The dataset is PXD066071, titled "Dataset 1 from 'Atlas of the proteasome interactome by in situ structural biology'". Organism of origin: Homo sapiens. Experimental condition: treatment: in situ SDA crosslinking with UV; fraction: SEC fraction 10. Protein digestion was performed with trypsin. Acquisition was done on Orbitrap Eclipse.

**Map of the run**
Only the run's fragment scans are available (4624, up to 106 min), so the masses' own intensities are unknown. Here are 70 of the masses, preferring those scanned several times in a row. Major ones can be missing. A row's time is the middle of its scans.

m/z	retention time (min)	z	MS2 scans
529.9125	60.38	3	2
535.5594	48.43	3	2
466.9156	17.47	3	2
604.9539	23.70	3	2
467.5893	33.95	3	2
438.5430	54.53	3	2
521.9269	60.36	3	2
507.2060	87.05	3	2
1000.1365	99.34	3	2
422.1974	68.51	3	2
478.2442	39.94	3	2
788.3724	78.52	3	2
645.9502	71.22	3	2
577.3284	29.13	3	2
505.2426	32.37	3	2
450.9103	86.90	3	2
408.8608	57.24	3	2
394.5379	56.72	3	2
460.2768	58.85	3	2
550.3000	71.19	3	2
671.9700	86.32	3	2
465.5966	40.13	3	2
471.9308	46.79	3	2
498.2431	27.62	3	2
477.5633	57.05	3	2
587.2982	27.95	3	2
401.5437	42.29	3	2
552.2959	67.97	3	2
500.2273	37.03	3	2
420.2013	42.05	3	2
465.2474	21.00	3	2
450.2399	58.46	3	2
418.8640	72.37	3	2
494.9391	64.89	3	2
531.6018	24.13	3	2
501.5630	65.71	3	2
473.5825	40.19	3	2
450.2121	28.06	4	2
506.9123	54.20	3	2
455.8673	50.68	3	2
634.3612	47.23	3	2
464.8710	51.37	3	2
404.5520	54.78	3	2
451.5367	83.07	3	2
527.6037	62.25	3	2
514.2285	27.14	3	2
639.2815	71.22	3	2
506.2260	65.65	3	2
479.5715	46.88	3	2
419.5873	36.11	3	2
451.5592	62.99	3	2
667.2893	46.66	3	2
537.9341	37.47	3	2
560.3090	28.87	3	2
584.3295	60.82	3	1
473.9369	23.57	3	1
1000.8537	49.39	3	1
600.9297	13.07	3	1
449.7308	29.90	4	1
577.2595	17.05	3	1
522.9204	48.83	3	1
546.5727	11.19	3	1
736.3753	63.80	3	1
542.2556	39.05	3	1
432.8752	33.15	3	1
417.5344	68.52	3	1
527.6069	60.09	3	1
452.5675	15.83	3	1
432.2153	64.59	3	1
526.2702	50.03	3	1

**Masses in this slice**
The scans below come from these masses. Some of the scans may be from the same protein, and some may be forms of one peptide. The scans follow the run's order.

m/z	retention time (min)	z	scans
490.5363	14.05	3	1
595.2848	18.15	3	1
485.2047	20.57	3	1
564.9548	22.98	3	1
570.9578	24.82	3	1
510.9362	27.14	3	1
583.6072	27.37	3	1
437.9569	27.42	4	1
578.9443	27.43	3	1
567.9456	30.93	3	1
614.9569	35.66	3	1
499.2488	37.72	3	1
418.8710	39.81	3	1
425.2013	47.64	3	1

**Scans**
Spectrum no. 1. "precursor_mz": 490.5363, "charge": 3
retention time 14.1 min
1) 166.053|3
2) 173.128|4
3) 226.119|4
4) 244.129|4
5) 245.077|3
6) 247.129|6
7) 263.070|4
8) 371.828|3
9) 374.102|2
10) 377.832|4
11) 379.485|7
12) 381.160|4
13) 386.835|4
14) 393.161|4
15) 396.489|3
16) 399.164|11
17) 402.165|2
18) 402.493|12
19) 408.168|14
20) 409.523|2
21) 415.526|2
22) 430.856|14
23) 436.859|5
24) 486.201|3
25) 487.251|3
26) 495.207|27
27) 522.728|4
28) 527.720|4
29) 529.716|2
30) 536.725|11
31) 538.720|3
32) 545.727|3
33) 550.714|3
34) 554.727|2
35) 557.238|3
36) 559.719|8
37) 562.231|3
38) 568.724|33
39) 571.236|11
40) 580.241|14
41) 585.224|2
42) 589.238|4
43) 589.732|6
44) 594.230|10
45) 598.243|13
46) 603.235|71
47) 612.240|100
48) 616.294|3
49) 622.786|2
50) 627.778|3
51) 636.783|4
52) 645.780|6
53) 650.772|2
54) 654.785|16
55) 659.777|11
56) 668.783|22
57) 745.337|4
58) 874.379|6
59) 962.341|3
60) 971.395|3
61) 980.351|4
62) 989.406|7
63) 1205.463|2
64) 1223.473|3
Candidates:
- DKKDEEEDM(+15.99)SLD: 99%
Annotation:
y_2 247.129
b_2 244.129
b_4 487.251
b_5 616.294
b_6 745.337
b_7 874.379
b_8 989.406
b_8++ 495.207
b_9++ 568.724
b_10 1223.473
b_10++ 612.240
b_11++ 668.783
b_2-H2O 226.119
b_8-H2O 971.395
b_8-H2O++ 486.201
b_9-H2O++ 559.719
b_10-H2O 1205.463
b_10-H2O++ 603.235
b_11-H2O++ 659.777
internal DE 245.077
internal DM(+15.99) 263.070

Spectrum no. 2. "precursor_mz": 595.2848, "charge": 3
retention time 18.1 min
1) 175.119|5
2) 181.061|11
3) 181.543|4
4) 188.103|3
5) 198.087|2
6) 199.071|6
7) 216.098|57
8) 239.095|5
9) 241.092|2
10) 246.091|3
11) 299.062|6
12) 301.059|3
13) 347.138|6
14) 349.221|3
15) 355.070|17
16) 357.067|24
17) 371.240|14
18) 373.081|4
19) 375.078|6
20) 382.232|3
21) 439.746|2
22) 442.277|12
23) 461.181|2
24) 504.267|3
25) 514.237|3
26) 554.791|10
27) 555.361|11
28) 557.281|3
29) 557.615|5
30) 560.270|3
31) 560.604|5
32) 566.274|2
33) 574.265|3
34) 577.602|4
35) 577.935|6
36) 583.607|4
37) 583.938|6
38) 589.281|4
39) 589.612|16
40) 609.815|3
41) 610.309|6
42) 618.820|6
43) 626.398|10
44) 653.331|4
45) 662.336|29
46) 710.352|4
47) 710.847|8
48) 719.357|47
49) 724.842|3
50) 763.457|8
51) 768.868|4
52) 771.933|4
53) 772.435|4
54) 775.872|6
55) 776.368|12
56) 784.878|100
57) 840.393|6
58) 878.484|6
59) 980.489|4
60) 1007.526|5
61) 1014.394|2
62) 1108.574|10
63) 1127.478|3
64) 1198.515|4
Candidates:
- SQMNSQTEDHALAPVR: 99%
Annotation:
y_1 175.119
y_3 371.240
y_4 442.277
y_5 555.361
y_6 626.398
y_7 763.457
y_7++ 382.232
y_8 878.484
y_8++ 439.746
y_9 1007.526
y_9++ 504.267
y_10 1108.574
y_10++ 554.791
y_11++ 618.820
y_12++ 662.336
y_13++ 719.357
y_14++ 784.878
y_15+++ 566.274
b_2 216.098
b_3 347.138
b_4 461.181
y_11-H2O++ 609.815
y_11-NH3++ 610.309
y_12-H2O++ 653.331
y_13-H2O++ 710.352
y_13-NH3++ 710.847
y_14-H2O++ 775.872
y_14-NH3++ 776.368
y_15-NH3++ 840.393
b_2-H2O 198.087
b_2-NH3 199.071
a_2 188.103
precursor-H2O+++ 589.281
precursor-NH3+++ 589.612
internal MN 246.091

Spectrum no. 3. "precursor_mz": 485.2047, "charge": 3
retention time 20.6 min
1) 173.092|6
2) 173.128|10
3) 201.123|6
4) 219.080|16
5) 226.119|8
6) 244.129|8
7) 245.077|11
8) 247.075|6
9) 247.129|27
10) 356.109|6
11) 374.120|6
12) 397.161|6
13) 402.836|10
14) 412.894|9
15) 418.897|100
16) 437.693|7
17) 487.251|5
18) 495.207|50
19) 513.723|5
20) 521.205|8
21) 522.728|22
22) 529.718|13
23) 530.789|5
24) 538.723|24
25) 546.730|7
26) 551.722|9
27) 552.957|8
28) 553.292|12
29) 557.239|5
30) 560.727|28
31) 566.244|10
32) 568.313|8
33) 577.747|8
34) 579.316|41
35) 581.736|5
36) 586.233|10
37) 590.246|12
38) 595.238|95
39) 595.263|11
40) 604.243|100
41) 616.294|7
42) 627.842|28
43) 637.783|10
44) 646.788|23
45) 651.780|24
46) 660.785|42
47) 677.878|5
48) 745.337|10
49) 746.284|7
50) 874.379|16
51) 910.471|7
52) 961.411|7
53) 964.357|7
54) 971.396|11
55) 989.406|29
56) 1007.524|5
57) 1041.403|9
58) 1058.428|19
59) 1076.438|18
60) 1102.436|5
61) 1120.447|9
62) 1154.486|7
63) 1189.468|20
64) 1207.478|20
Relative to scan 1, the neutral mass is about 15.99 Da lighter. Recurring here: that scan's b_2, b_4, b_5, b_6, b_7, b_8, b_8++ and y_2. Shifted by that mass, divided by the ion's charge: scan 1's b_9++ to 560.727, b_10 to 1207.478, b_10++ to 604.243, b_11++ to 660.785.
Candidates:
- DKKDEEEDMSLD: 99%
Annotation:
y_2 247.129
b_2 244.129
b_4 487.251
b_5 616.294
b_6 745.337
b_7 874.379
b_7++ 437.693
b_8 989.406
b_8++ 495.207
b_9 1120.447
b_9++ 560.727
b_10 1207.478
b_10++ 604.243
b_11++ 660.785
b_2-H2O 226.119
b_8-H2O 971.396
b_9-H2O 1102.436
b_9-H2O++ 551.722
b_10-H2O 1189.468
b_10-H2O++ 595.238
b_11-H2O++ 651.780
a_8 961.411
internal SL-CO 173.128
internal SL 201.123
internal MS 219.080
internal DE 245.077
internal DM 247.075
internal DEE-H2O 356.109
internal DEE 374.120

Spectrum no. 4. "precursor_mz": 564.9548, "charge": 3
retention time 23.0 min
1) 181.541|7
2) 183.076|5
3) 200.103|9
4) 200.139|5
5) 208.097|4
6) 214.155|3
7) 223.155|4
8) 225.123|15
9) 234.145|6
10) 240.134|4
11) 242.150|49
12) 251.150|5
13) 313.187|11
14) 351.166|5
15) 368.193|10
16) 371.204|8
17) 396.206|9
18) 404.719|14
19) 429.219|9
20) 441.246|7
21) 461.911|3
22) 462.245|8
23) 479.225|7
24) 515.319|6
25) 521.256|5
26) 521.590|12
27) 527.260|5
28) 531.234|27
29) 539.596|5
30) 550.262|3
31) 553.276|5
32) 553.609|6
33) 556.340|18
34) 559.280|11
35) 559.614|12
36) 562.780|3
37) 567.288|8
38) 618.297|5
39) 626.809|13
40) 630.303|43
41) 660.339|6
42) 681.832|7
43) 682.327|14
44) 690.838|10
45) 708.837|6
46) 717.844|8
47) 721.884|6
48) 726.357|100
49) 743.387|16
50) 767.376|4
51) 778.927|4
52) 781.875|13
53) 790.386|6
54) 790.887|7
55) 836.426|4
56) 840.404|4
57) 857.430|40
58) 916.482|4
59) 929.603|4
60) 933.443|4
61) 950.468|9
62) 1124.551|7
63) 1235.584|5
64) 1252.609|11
Candidates:
- LQAQQD(-18.01)AVNIVC(+57.02)HSK: 85%
Annotation:
y_2 234.145
y_3 371.204
y_4 531.234
y_5 630.303
y_6 743.387
y_7 857.430
y_7++ 429.219
y_10 1124.551
y_10++ 562.780
y_11 1252.609
y_11++ 626.809
y_12++ 690.838
y_13++ 726.357
y_14++ 790.386
y_14+++ 527.260
b_2 242.150
b_3 313.187
b_4 441.246
b_8 836.426
b_9 950.468
y_7-NH3 840.404
y_11-NH3 1235.584
y_11-NH3++ 618.297
y_12-H2O++ 681.832
y_12-NH3++ 682.327
y_13-NH3++ 717.844
y_14-NH3++ 781.875
b_2-NH3 225.123
b_9-NH3 933.443
a_2 214.155
precursor-NH3+++ 559.280
internal QA 200.103
precursor-NH3+++ isotope 559.614
y_14++ isotope 790.887

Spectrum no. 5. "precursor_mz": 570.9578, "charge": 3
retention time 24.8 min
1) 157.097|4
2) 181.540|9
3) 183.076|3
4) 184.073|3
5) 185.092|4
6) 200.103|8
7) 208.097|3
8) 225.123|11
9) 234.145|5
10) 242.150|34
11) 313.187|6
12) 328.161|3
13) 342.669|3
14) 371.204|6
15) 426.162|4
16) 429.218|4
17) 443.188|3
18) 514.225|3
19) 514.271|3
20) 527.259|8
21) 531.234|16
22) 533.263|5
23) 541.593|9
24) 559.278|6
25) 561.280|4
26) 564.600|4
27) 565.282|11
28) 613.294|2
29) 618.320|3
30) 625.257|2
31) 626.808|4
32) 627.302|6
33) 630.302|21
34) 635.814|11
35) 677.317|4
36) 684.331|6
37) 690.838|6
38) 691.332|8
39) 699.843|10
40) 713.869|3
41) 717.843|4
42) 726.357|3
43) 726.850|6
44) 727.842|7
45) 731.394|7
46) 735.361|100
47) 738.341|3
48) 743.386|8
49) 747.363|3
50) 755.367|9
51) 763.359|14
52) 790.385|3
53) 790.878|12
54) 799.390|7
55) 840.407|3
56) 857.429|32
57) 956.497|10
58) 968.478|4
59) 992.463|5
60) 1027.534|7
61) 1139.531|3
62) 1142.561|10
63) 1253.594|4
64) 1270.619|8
Against scan 4, the neutral mass is about 18.01 Da heavier. The peaks in common include scan 4's b_3, y_2, y_3, y_4, y_5, y_6, y_7 and y_7++. Shifted by that mass, divided by the ion's charge: scan 4's b_9 to 968.478, y_10 to 1142.561, y_11 to 1270.619, y_11++ to 635.814, y_12++ to 699.843.
Candidates:
- LQAQQDAVNIVC(+57.02)HSK: 99%
Annotation:
y_2 234.145
y_3 371.204
y_4 531.234
y_5 630.302
y_6 743.386
y_7 857.429
y_7++ 429.218
y_8 956.497
y_9 1027.534
y_9++ 514.271
y_10 1142.561
y_11 1270.619
y_11++ 635.814
y_12++ 699.843
y_13++ 735.361
y_14++ 799.390
y_14+++ 533.263
b_2 242.150
b_3 313.187
b_6 684.331
b_7 755.367
b_9 968.478
y_6-NH3 726.357
y_7-NH3 840.407
y_11-NH3 1253.594
y_11-H2O++ 626.808
y_11-NH3++ 627.302
y_12-H2O++ 690.838
y_12-NH3++ 691.332
y_13-NH3++ 726.850
y_14-H2O++ 790.385
y_14-NH3++ 790.878
b_2-NH3 225.123
b_7-NH3 738.341
precursor-NH3+++ 565.282
internal QA 200.103
internal QAQ 328.161
internal AQQD 443.188

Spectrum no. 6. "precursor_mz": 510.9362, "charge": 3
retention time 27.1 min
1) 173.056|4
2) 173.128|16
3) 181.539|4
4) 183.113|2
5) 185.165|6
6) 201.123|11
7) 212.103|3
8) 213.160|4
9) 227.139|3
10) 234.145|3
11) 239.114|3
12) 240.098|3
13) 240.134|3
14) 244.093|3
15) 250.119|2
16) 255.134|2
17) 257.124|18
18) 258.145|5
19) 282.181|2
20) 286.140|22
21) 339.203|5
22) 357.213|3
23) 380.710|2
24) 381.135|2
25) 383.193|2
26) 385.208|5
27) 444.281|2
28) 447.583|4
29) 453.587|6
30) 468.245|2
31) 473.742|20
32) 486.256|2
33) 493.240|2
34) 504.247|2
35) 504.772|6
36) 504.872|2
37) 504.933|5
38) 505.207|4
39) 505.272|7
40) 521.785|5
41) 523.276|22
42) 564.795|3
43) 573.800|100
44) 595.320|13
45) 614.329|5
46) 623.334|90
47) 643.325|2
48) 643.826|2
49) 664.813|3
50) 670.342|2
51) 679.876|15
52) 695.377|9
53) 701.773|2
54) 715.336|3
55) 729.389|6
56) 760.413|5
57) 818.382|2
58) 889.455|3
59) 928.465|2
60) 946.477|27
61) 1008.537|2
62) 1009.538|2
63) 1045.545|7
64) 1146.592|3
Candidates:
- GDIVTVGEC(+57.02)RPLSK: 99%
Annotation:
y_2 234.145
y_4 444.281
y_6 760.413
y_6++ 380.710
y_7 889.455
y_8 946.477
y_8++ 473.742
y_9 1045.545
y_9++ 523.276
y_10 1146.592
y_10++ 573.800
y_11++ 623.334
y_12++ 679.876
y_12+++ 453.587
b_2 173.056
b_3 286.140
b_4 385.208
b_5 486.256
y_8-H2O 928.465
y_10-H2O++ 564.795
y_11-H2O++ 614.329
b_5-H2O 468.245
a_3 258.145
a_4 357.213
precursor-H2O+++ 504.933
internal VT-CO 173.128
internal VT-H2O 183.113
internal IV-CO 185.165
internal VT 201.123
internal IV 213.160
precursor-H2O+++ isotope 505.272

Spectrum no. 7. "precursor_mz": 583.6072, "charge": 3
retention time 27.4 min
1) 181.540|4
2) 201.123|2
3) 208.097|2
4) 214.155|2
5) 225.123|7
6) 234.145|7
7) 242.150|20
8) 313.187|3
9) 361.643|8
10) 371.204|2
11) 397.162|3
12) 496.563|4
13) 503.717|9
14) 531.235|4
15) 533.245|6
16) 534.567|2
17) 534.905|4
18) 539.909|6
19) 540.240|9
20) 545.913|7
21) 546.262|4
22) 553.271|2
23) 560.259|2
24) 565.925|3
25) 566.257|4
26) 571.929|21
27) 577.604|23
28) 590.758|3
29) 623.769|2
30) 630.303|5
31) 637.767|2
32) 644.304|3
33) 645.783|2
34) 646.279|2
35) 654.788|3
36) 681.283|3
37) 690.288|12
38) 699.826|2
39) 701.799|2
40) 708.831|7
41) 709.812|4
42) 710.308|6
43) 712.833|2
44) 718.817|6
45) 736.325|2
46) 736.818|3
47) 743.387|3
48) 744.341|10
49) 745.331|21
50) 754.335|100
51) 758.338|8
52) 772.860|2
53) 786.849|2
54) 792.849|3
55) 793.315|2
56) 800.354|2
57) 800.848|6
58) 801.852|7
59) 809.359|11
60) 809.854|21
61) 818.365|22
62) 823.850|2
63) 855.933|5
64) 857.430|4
Against scan 5, this peptide measures about 37.95 Da heavier. Shared peaks include that scan's b_2, b_3, y_2, y_3, y_4, y_5, y_6 and y_7. Moved by the same mass, divided by the ion's charge: scan 5's b_7 to 793.315, y_11++ to 654.788, y_12++ to 718.817, y_13++ to 754.335, y_14++ to 818.365.
Candidates:
- LQAQQDAVNIVC(+57.02)HSK plus a calcium ion in place of two protons (+37.947 Da), site not determined: 90%
Annotation:
y_2 234.145
y_3 371.204
y_4 531.235
y_5 630.303
y_6 743.387
y_7 857.430
y_10++ 590.758
y_11++ 654.788
y_12++ 718.817
y_13++ 754.335
y_14++ 818.365
y_14+++ 545.913
b_2 242.150
b_3 313.187
b_7 793.315
b_13++ 758.338
b_14++ 801.852
y_11-H2O++ 645.783
y_11-NH3++ 646.279
y_12-H2O++ 709.812
y_12-NH3++ 710.308
y_13-H2O++ 745.331
y_14-H2O++ 809.359
y_14-NH3++ 809.854
b_2-NH3 225.123
b_14-H2O++ 792.849
a_2 214.155
precursor-H2O+++ 577.604

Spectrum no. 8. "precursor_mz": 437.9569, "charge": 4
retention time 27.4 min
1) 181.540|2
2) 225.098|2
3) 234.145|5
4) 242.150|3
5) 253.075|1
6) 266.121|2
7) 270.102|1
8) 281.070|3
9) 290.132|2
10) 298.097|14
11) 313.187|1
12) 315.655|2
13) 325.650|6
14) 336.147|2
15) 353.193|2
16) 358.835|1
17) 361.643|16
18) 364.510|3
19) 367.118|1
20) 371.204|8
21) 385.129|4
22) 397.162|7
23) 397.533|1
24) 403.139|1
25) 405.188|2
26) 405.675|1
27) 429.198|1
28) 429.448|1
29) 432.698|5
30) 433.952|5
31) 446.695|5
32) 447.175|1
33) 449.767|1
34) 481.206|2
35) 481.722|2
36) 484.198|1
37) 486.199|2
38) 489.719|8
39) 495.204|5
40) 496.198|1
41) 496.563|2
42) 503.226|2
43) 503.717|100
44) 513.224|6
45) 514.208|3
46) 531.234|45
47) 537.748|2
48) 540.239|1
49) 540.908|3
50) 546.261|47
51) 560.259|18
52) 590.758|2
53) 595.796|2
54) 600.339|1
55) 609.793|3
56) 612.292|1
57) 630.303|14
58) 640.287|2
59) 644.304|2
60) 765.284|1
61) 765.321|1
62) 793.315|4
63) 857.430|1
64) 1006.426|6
The same neutral mass as scan 7, in a different charge state and at about the same time. The peaks in common include that scan's b_3, b_7, y_2, y_3, y_4, y_5, y_7 and y_10++.
Candidates:
- LQAQQDAVNIVC(+57.02)HSK with a calcium ion in place of two protons (+37.947 Da) (unlocalised): 90%
Annotation:
y_2 234.145
y_3 371.204
y_4 531.234
y_4++ 266.121
y_5 630.303
y_5++ 315.655
y_7 857.430
y_10++ 590.758
y_13+++ 503.226
b_2 242.150
b_3 313.187
b_7 793.315
b_9 1006.426
y_3-H2O 353.193
y_4-H2O 513.224
y_4-NH3 514.208
y_5-H2O 612.292
a_7 765.321
internal C(+57.02)HS-H2O 367.118
internal C(+57.02)HS 385.129
internal VC(+57.02)H 397.162
internal VC(+57.02)HS 484.198

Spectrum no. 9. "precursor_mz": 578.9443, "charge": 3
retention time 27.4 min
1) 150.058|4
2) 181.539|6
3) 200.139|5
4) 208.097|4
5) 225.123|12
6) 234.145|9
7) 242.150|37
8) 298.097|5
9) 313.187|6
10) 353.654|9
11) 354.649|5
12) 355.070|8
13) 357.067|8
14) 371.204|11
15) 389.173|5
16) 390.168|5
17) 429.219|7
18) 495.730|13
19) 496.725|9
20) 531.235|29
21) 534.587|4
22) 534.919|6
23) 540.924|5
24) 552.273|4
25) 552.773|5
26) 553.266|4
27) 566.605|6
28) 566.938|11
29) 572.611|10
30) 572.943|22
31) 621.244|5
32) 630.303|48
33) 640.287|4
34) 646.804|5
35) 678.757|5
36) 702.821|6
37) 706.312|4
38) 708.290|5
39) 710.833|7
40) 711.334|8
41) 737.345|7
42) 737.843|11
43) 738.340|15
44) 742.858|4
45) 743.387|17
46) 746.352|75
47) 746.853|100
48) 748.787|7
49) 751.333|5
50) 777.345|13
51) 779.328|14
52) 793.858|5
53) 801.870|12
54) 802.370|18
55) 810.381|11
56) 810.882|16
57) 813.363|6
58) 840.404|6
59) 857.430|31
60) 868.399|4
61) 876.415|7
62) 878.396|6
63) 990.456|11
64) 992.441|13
Compared with scan 5, this peptide measures about 23.96 Da heavier. Recurring here: that scan's b_3, y_2, y_3, y_4, y_5, y_6, y_7 and y_7++. Moved by the same mass: scan 5's b_6 to 708.290, b_7 to 779.328, b_9 to 992.441.
Candidates:
- LQAQQDAVNIVC(+57.02)HSK with an aluminium ion in place of three protons (+23.958 Da) (unlocalised): 90%
Annotation:
y_2 234.145
y_3 371.204
y_4 531.235
y_5 630.303
y_6 743.387
y_7 857.430
y_7++ 429.219
b_2 242.150
b_3 313.187
b_6 708.290
b_7 779.328
b_8 878.396
b_9 992.441
y_7-NH3 840.404
y_12-H2O++ 702.821
y_13-H2O++ 738.340
y_14-H2O++ 802.370
b_2-NH3 225.123
b_5-NH3 552.273
a_7 751.333
precursor-H2O+++ 572.943
internal C(+57.02)H 298.097

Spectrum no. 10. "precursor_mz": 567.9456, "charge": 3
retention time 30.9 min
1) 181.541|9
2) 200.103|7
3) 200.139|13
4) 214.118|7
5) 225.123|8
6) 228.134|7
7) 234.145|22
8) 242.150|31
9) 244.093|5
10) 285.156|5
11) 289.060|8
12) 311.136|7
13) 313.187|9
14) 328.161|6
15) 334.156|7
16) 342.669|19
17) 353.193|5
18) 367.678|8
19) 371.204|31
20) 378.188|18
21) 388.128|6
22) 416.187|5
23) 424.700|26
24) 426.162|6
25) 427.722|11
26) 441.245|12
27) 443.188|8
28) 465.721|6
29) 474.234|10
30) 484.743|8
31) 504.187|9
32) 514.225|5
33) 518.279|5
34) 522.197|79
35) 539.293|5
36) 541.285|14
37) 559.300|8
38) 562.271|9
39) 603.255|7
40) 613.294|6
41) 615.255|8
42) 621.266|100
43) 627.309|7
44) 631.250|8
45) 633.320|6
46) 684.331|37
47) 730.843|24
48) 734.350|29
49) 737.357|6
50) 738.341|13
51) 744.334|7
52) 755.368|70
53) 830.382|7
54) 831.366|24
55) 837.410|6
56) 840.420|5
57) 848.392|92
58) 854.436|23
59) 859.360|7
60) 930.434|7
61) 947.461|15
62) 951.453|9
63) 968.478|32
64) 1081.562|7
Relative to scan 5, the neutral mass is about 9.04 Da lighter. Shared peaks include that scan's b_2, b_3, b_6, b_7, b_9, y_2 and y_3. Moved by the same mass, divided by the ion's charge: scan 5's y_4 to 522.197, y_5 to 621.266, y_6 to 734.350, y_7 to 848.392, y_7++ to 424.700.
Candidates:
- LQAQQDAVNIVC(+47.98)HSK: 80%
Annotation:
y_2 234.145
y_3 371.204
y_4 522.197
y_5 621.266
y_5++ 311.136
y_6 734.350
y_6++ 367.678
y_7 848.392
y_7++ 424.700
y_8 947.461
y_8++ 474.234
y_13++ 730.843
b_2 242.150
b_3 313.187
b_4 441.245
b_6 684.331
b_7 755.368
b_8 854.436
b_9 968.478
b_10 1081.562
y_3-H2O 353.193
y_4-H2O 504.187
y_5-H2O 603.255
y_7-H2O 830.382
y_7-NH3 831.366
y_7-NH3++ 416.187
y_8-NH3 930.434
y_8-NH3++ 465.721
b_2-NH3 225.123
b_7-H2O 737.357
b_7-NH3 738.341
b_8-NH3 837.410
b_9-NH3 951.453
precursor-NH3+++ 562.271
internal QA 200.103
internal NI-CO 200.139
internal VN 214.118
internal NI 228.134
internal QD 244.093
internal AVN 285.156
internal C(+47.98)H 289.060
internal QAQ 328.161
internal VC(+47.98)H 388.128
internal AQQD 443.188

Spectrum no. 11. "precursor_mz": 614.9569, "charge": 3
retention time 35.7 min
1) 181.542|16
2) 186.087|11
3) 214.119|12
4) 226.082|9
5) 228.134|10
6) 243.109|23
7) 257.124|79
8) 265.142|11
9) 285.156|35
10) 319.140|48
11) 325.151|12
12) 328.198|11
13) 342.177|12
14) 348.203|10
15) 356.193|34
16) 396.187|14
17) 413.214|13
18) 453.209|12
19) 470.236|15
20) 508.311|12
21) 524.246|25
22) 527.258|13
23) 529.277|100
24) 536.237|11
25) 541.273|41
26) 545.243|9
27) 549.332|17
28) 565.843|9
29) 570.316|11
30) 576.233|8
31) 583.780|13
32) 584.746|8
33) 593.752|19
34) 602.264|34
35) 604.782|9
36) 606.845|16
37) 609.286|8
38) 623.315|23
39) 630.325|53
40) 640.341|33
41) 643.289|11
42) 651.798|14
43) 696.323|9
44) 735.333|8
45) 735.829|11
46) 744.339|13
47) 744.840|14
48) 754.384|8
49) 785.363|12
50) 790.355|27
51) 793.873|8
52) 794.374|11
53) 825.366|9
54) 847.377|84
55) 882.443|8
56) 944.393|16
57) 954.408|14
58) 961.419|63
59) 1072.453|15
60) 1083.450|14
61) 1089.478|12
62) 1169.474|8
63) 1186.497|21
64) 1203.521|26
Candidates:
- GAQVNAVNQNGC(+57.02)TPLHY: 99%
Annotation:
y_2 319.140
y_4 529.277
y_4++ 265.142
y_5 630.325
y_6 790.355
y_7 847.377
y_8 961.419
y_9 1089.478
y_9++ 545.243
y_10 1203.521
y_10++ 602.264
y_11++ 651.798
y_13++ 744.339
y_14++ 793.873
b_3 257.124
b_4 356.193
b_5 470.236
b_6 541.273
b_7 640.341
b_8 754.384
b_9 882.443
y_8-NH3 944.393
y_9-NH3 1072.453
y_9-H2O++ 536.237
y_10-NH3 1186.497
y_10-NH3++ 593.752
y_11-NH3++ 643.289
y_13-H2O++ 735.333
y_13-NH3++ 735.829
y_14-NH3++ 785.363
b_5-NH3 453.209
b_6-NH3 524.246
b_7-NH3 623.315
a_4 328.198
precursor-NH3+++ 609.286
internal NA 186.087
internal VN 214.119
internal QV 228.134
internal NQ 243.109
internal VNA 285.156
internal QVN 342.177
internal PLH 348.203
internal AQVN 413.214
y_13++ isotope 744.840
y_14++ isotope 794.374

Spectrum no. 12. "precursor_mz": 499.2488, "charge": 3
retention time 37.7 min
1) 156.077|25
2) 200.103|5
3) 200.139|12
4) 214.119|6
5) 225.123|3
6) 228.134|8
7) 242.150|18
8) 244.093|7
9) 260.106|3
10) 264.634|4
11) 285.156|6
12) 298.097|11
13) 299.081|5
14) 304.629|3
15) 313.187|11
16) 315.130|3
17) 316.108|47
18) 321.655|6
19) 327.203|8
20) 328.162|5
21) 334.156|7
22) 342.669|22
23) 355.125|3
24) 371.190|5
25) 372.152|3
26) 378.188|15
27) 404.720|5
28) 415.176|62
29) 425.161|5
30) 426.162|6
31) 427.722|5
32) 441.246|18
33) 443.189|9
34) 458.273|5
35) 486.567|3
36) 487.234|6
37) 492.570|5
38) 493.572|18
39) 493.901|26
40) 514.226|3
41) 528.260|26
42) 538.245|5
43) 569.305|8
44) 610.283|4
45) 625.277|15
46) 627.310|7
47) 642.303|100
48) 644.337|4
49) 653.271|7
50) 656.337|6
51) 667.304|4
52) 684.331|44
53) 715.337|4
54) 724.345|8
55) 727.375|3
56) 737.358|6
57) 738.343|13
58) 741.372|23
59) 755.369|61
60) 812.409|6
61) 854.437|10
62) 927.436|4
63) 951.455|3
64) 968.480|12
Against scan 5, this peptide measures about 215.13 Da lighter. Recurring here: that scan's b_2, b_3, b_6, b_7 and b_9. Moved by the same mass: scan 5's y_3 to 156.077 (y_1 here), y_4 to 316.108 (y_2 here), y_5 to 415.176 (y_3 here), y_6 to 528.260 (y_4 here), y_7 to 642.303 (y_5 here).
Candidates:
- LQAQQDAVNIVC(+57.02)H: 99%
Annotation:
y_1 156.077
y_2 316.108
y_3 415.176
y_4 528.260
y_4++ 264.634
y_5 642.303
y_5++ 321.655
y_6 741.372
y_6++ 371.190
y_7 812.409
y_8 927.436
b_2 242.150
b_3 313.187
b_4 441.246
b_5 569.305
b_6 684.331
b_7 755.369
b_8 854.437
b_9 968.480
y_2-H2O 298.097
y_5-NH3 625.277
y_6-NH3 724.345
b_2-NH3 225.123
b_6-NH3 667.304
b_7-H2O 737.358
b_7-NH3 738.343
b_9-NH3 951.455
a_6 656.337
a_7 727.375
precursor-NH3+++ 493.572
internal QA 200.103
internal NI-CO 200.139
internal VN 214.119
internal NI 228.134
internal QD 244.093
internal VC(+57.02) 260.106
internal AVN 285.156
internal QDA 315.130
internal VNI 327.203
internal QAQ 328.162
internal QQD 372.152
internal AQQD 443.189
internal NIVC(+57.02) 487.234
precursor-NH3+++ isotope 493.901

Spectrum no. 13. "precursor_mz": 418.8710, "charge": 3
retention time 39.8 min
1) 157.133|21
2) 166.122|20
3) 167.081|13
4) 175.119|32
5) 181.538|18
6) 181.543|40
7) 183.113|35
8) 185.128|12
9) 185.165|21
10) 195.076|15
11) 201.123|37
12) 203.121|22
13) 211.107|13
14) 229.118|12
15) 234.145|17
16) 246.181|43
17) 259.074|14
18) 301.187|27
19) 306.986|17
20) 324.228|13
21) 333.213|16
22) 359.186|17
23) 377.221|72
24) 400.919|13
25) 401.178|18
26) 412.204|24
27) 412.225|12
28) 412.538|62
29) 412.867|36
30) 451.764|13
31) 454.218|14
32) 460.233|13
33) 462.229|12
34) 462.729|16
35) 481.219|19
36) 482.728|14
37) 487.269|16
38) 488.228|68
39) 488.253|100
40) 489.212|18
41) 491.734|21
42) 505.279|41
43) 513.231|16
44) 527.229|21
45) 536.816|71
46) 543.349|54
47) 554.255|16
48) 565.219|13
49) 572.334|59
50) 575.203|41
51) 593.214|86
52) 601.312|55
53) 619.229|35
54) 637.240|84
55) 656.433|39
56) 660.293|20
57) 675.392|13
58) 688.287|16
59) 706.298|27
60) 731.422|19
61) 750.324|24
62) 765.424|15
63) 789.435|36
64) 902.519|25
Candidates:
- EVTPEGLQMVK and an aluminium ion in place of three protons (+23.958 Da), position not fixed by the fragments: 90%
Annotation:
y_2 246.181
y_3 377.221
y_4 505.279
b_2 229.118
b_6 637.240
b_7 750.324
y_4-H2O 487.269
y_4-NH3 488.253
y_8-H2O++ 454.218
b_2-H2O 211.107
b_6-H2O 619.229
a_2 201.123
precursor-H2O+++ 412.867

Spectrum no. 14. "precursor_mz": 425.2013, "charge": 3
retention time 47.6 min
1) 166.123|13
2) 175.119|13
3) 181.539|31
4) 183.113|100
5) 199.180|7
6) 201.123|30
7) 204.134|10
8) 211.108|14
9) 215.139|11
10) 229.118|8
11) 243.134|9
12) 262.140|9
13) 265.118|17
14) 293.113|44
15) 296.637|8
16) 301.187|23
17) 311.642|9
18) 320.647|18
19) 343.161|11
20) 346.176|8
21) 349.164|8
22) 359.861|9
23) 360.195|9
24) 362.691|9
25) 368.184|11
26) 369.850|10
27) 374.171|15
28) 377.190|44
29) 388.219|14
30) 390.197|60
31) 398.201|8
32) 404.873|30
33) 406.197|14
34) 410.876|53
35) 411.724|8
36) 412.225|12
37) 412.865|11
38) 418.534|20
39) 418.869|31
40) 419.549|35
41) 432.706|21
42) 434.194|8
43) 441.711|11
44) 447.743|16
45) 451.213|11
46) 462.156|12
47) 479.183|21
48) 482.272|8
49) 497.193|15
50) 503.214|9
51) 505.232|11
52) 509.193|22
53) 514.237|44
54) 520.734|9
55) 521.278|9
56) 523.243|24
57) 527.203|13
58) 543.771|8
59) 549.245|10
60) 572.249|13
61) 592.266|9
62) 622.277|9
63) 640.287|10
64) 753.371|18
Candidates:
- EVYELLDSPGK and an aluminium ion in place of three protons (+23.958 Da), position not fixed by the fragments: 90%
Annotation:
y_2 204.134
y_3 301.187
y_4 388.219
y_5 527.203
y_6 640.287
y_6++ 320.647
y_7 753.371
y_7++ 377.190
y_8++ 441.711
y_9++ 523.243
y_9+++ 349.164
b_2 229.118
y_5-H2O 509.193
y_6-H2O 622.277
y_6-H2O++ 311.642
y_7-H2O++ 368.184
y_8-H2O++ 432.706
y_9-H2O++ 514.237
b_2-H2O 211.108
b_3-H2O 374.171
b_4-H2O 503.214
a_2 201.123
internal YEL 406.197

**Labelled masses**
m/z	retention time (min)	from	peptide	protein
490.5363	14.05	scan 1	DKKDEEEDM(+15.99)SLD	ADRM1
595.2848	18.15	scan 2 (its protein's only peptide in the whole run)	SQMNSQTEDHALAPVR	PRORP (rests on one peptide)
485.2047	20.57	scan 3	DKKDEEEDMSLD	ADRM1
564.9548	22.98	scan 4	LQAQQD(-18.01)AVNIVC(+57.02)HSK	PSMD4
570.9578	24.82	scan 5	LQAQQDAVNIVC(+57.02)HSK	PSMD4
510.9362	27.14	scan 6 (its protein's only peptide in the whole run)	GDIVTVGEC(+57.02)RPLSK	RPS11 (rests on one peptide)
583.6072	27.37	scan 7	LQAQQDAVNIVC(+57.02)HSK and a calcium ion in place of two protons (+37.947 Da), position not fixed by the fragments	PSMD4
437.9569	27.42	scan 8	LQAQQDAVNIVC(+57.02)HSK and a calcium ion in place of two protons (+37.947 Da), position not fixed by the fragments	PSMD4
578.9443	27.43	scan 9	LQAQQDAVNIVC(+57.02)HSK plus an aluminium ion in place of three protons (+23.958 Da), site not determined	PSMD4
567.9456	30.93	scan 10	LQAQQDAVNIVC(+47.98)HSK (uncertain)	PSMD4, if the peptide is right
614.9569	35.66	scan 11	GAQVNAVNQNGC(+57.02)TPLHY	PSMD10
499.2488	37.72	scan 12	LQAQQDAVNIVC(+57.02)H	PSMD4
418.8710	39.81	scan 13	EVTPEGLQMVK + an aluminium ion in place of three protons (+23.958 Da) (site open)	PAICS
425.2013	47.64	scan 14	EVYELLDSPGK with an aluminium ion in place of three protons (+23.958 Da) (unlocalised)	PAICS

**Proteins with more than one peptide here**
- Scans 4, 5, 7, 8, 9 and 12: 2 peptides of 26S proteasome non-ATPase regulatory subunit 4 (PSMD4, P55036). These scans cover residues 26-40 of its 377 residues. Scan 10 may belong here too.
- Scans 13 and 14: 2 peptides of Bifunctional phosphoribosylaminoimidazole carboxylase/phosphoribosylaminoimidazole succinocarboxamide synthetase (PAICS, P22234). These scans cover residues 20-30 and 236-246 of its 425 residues.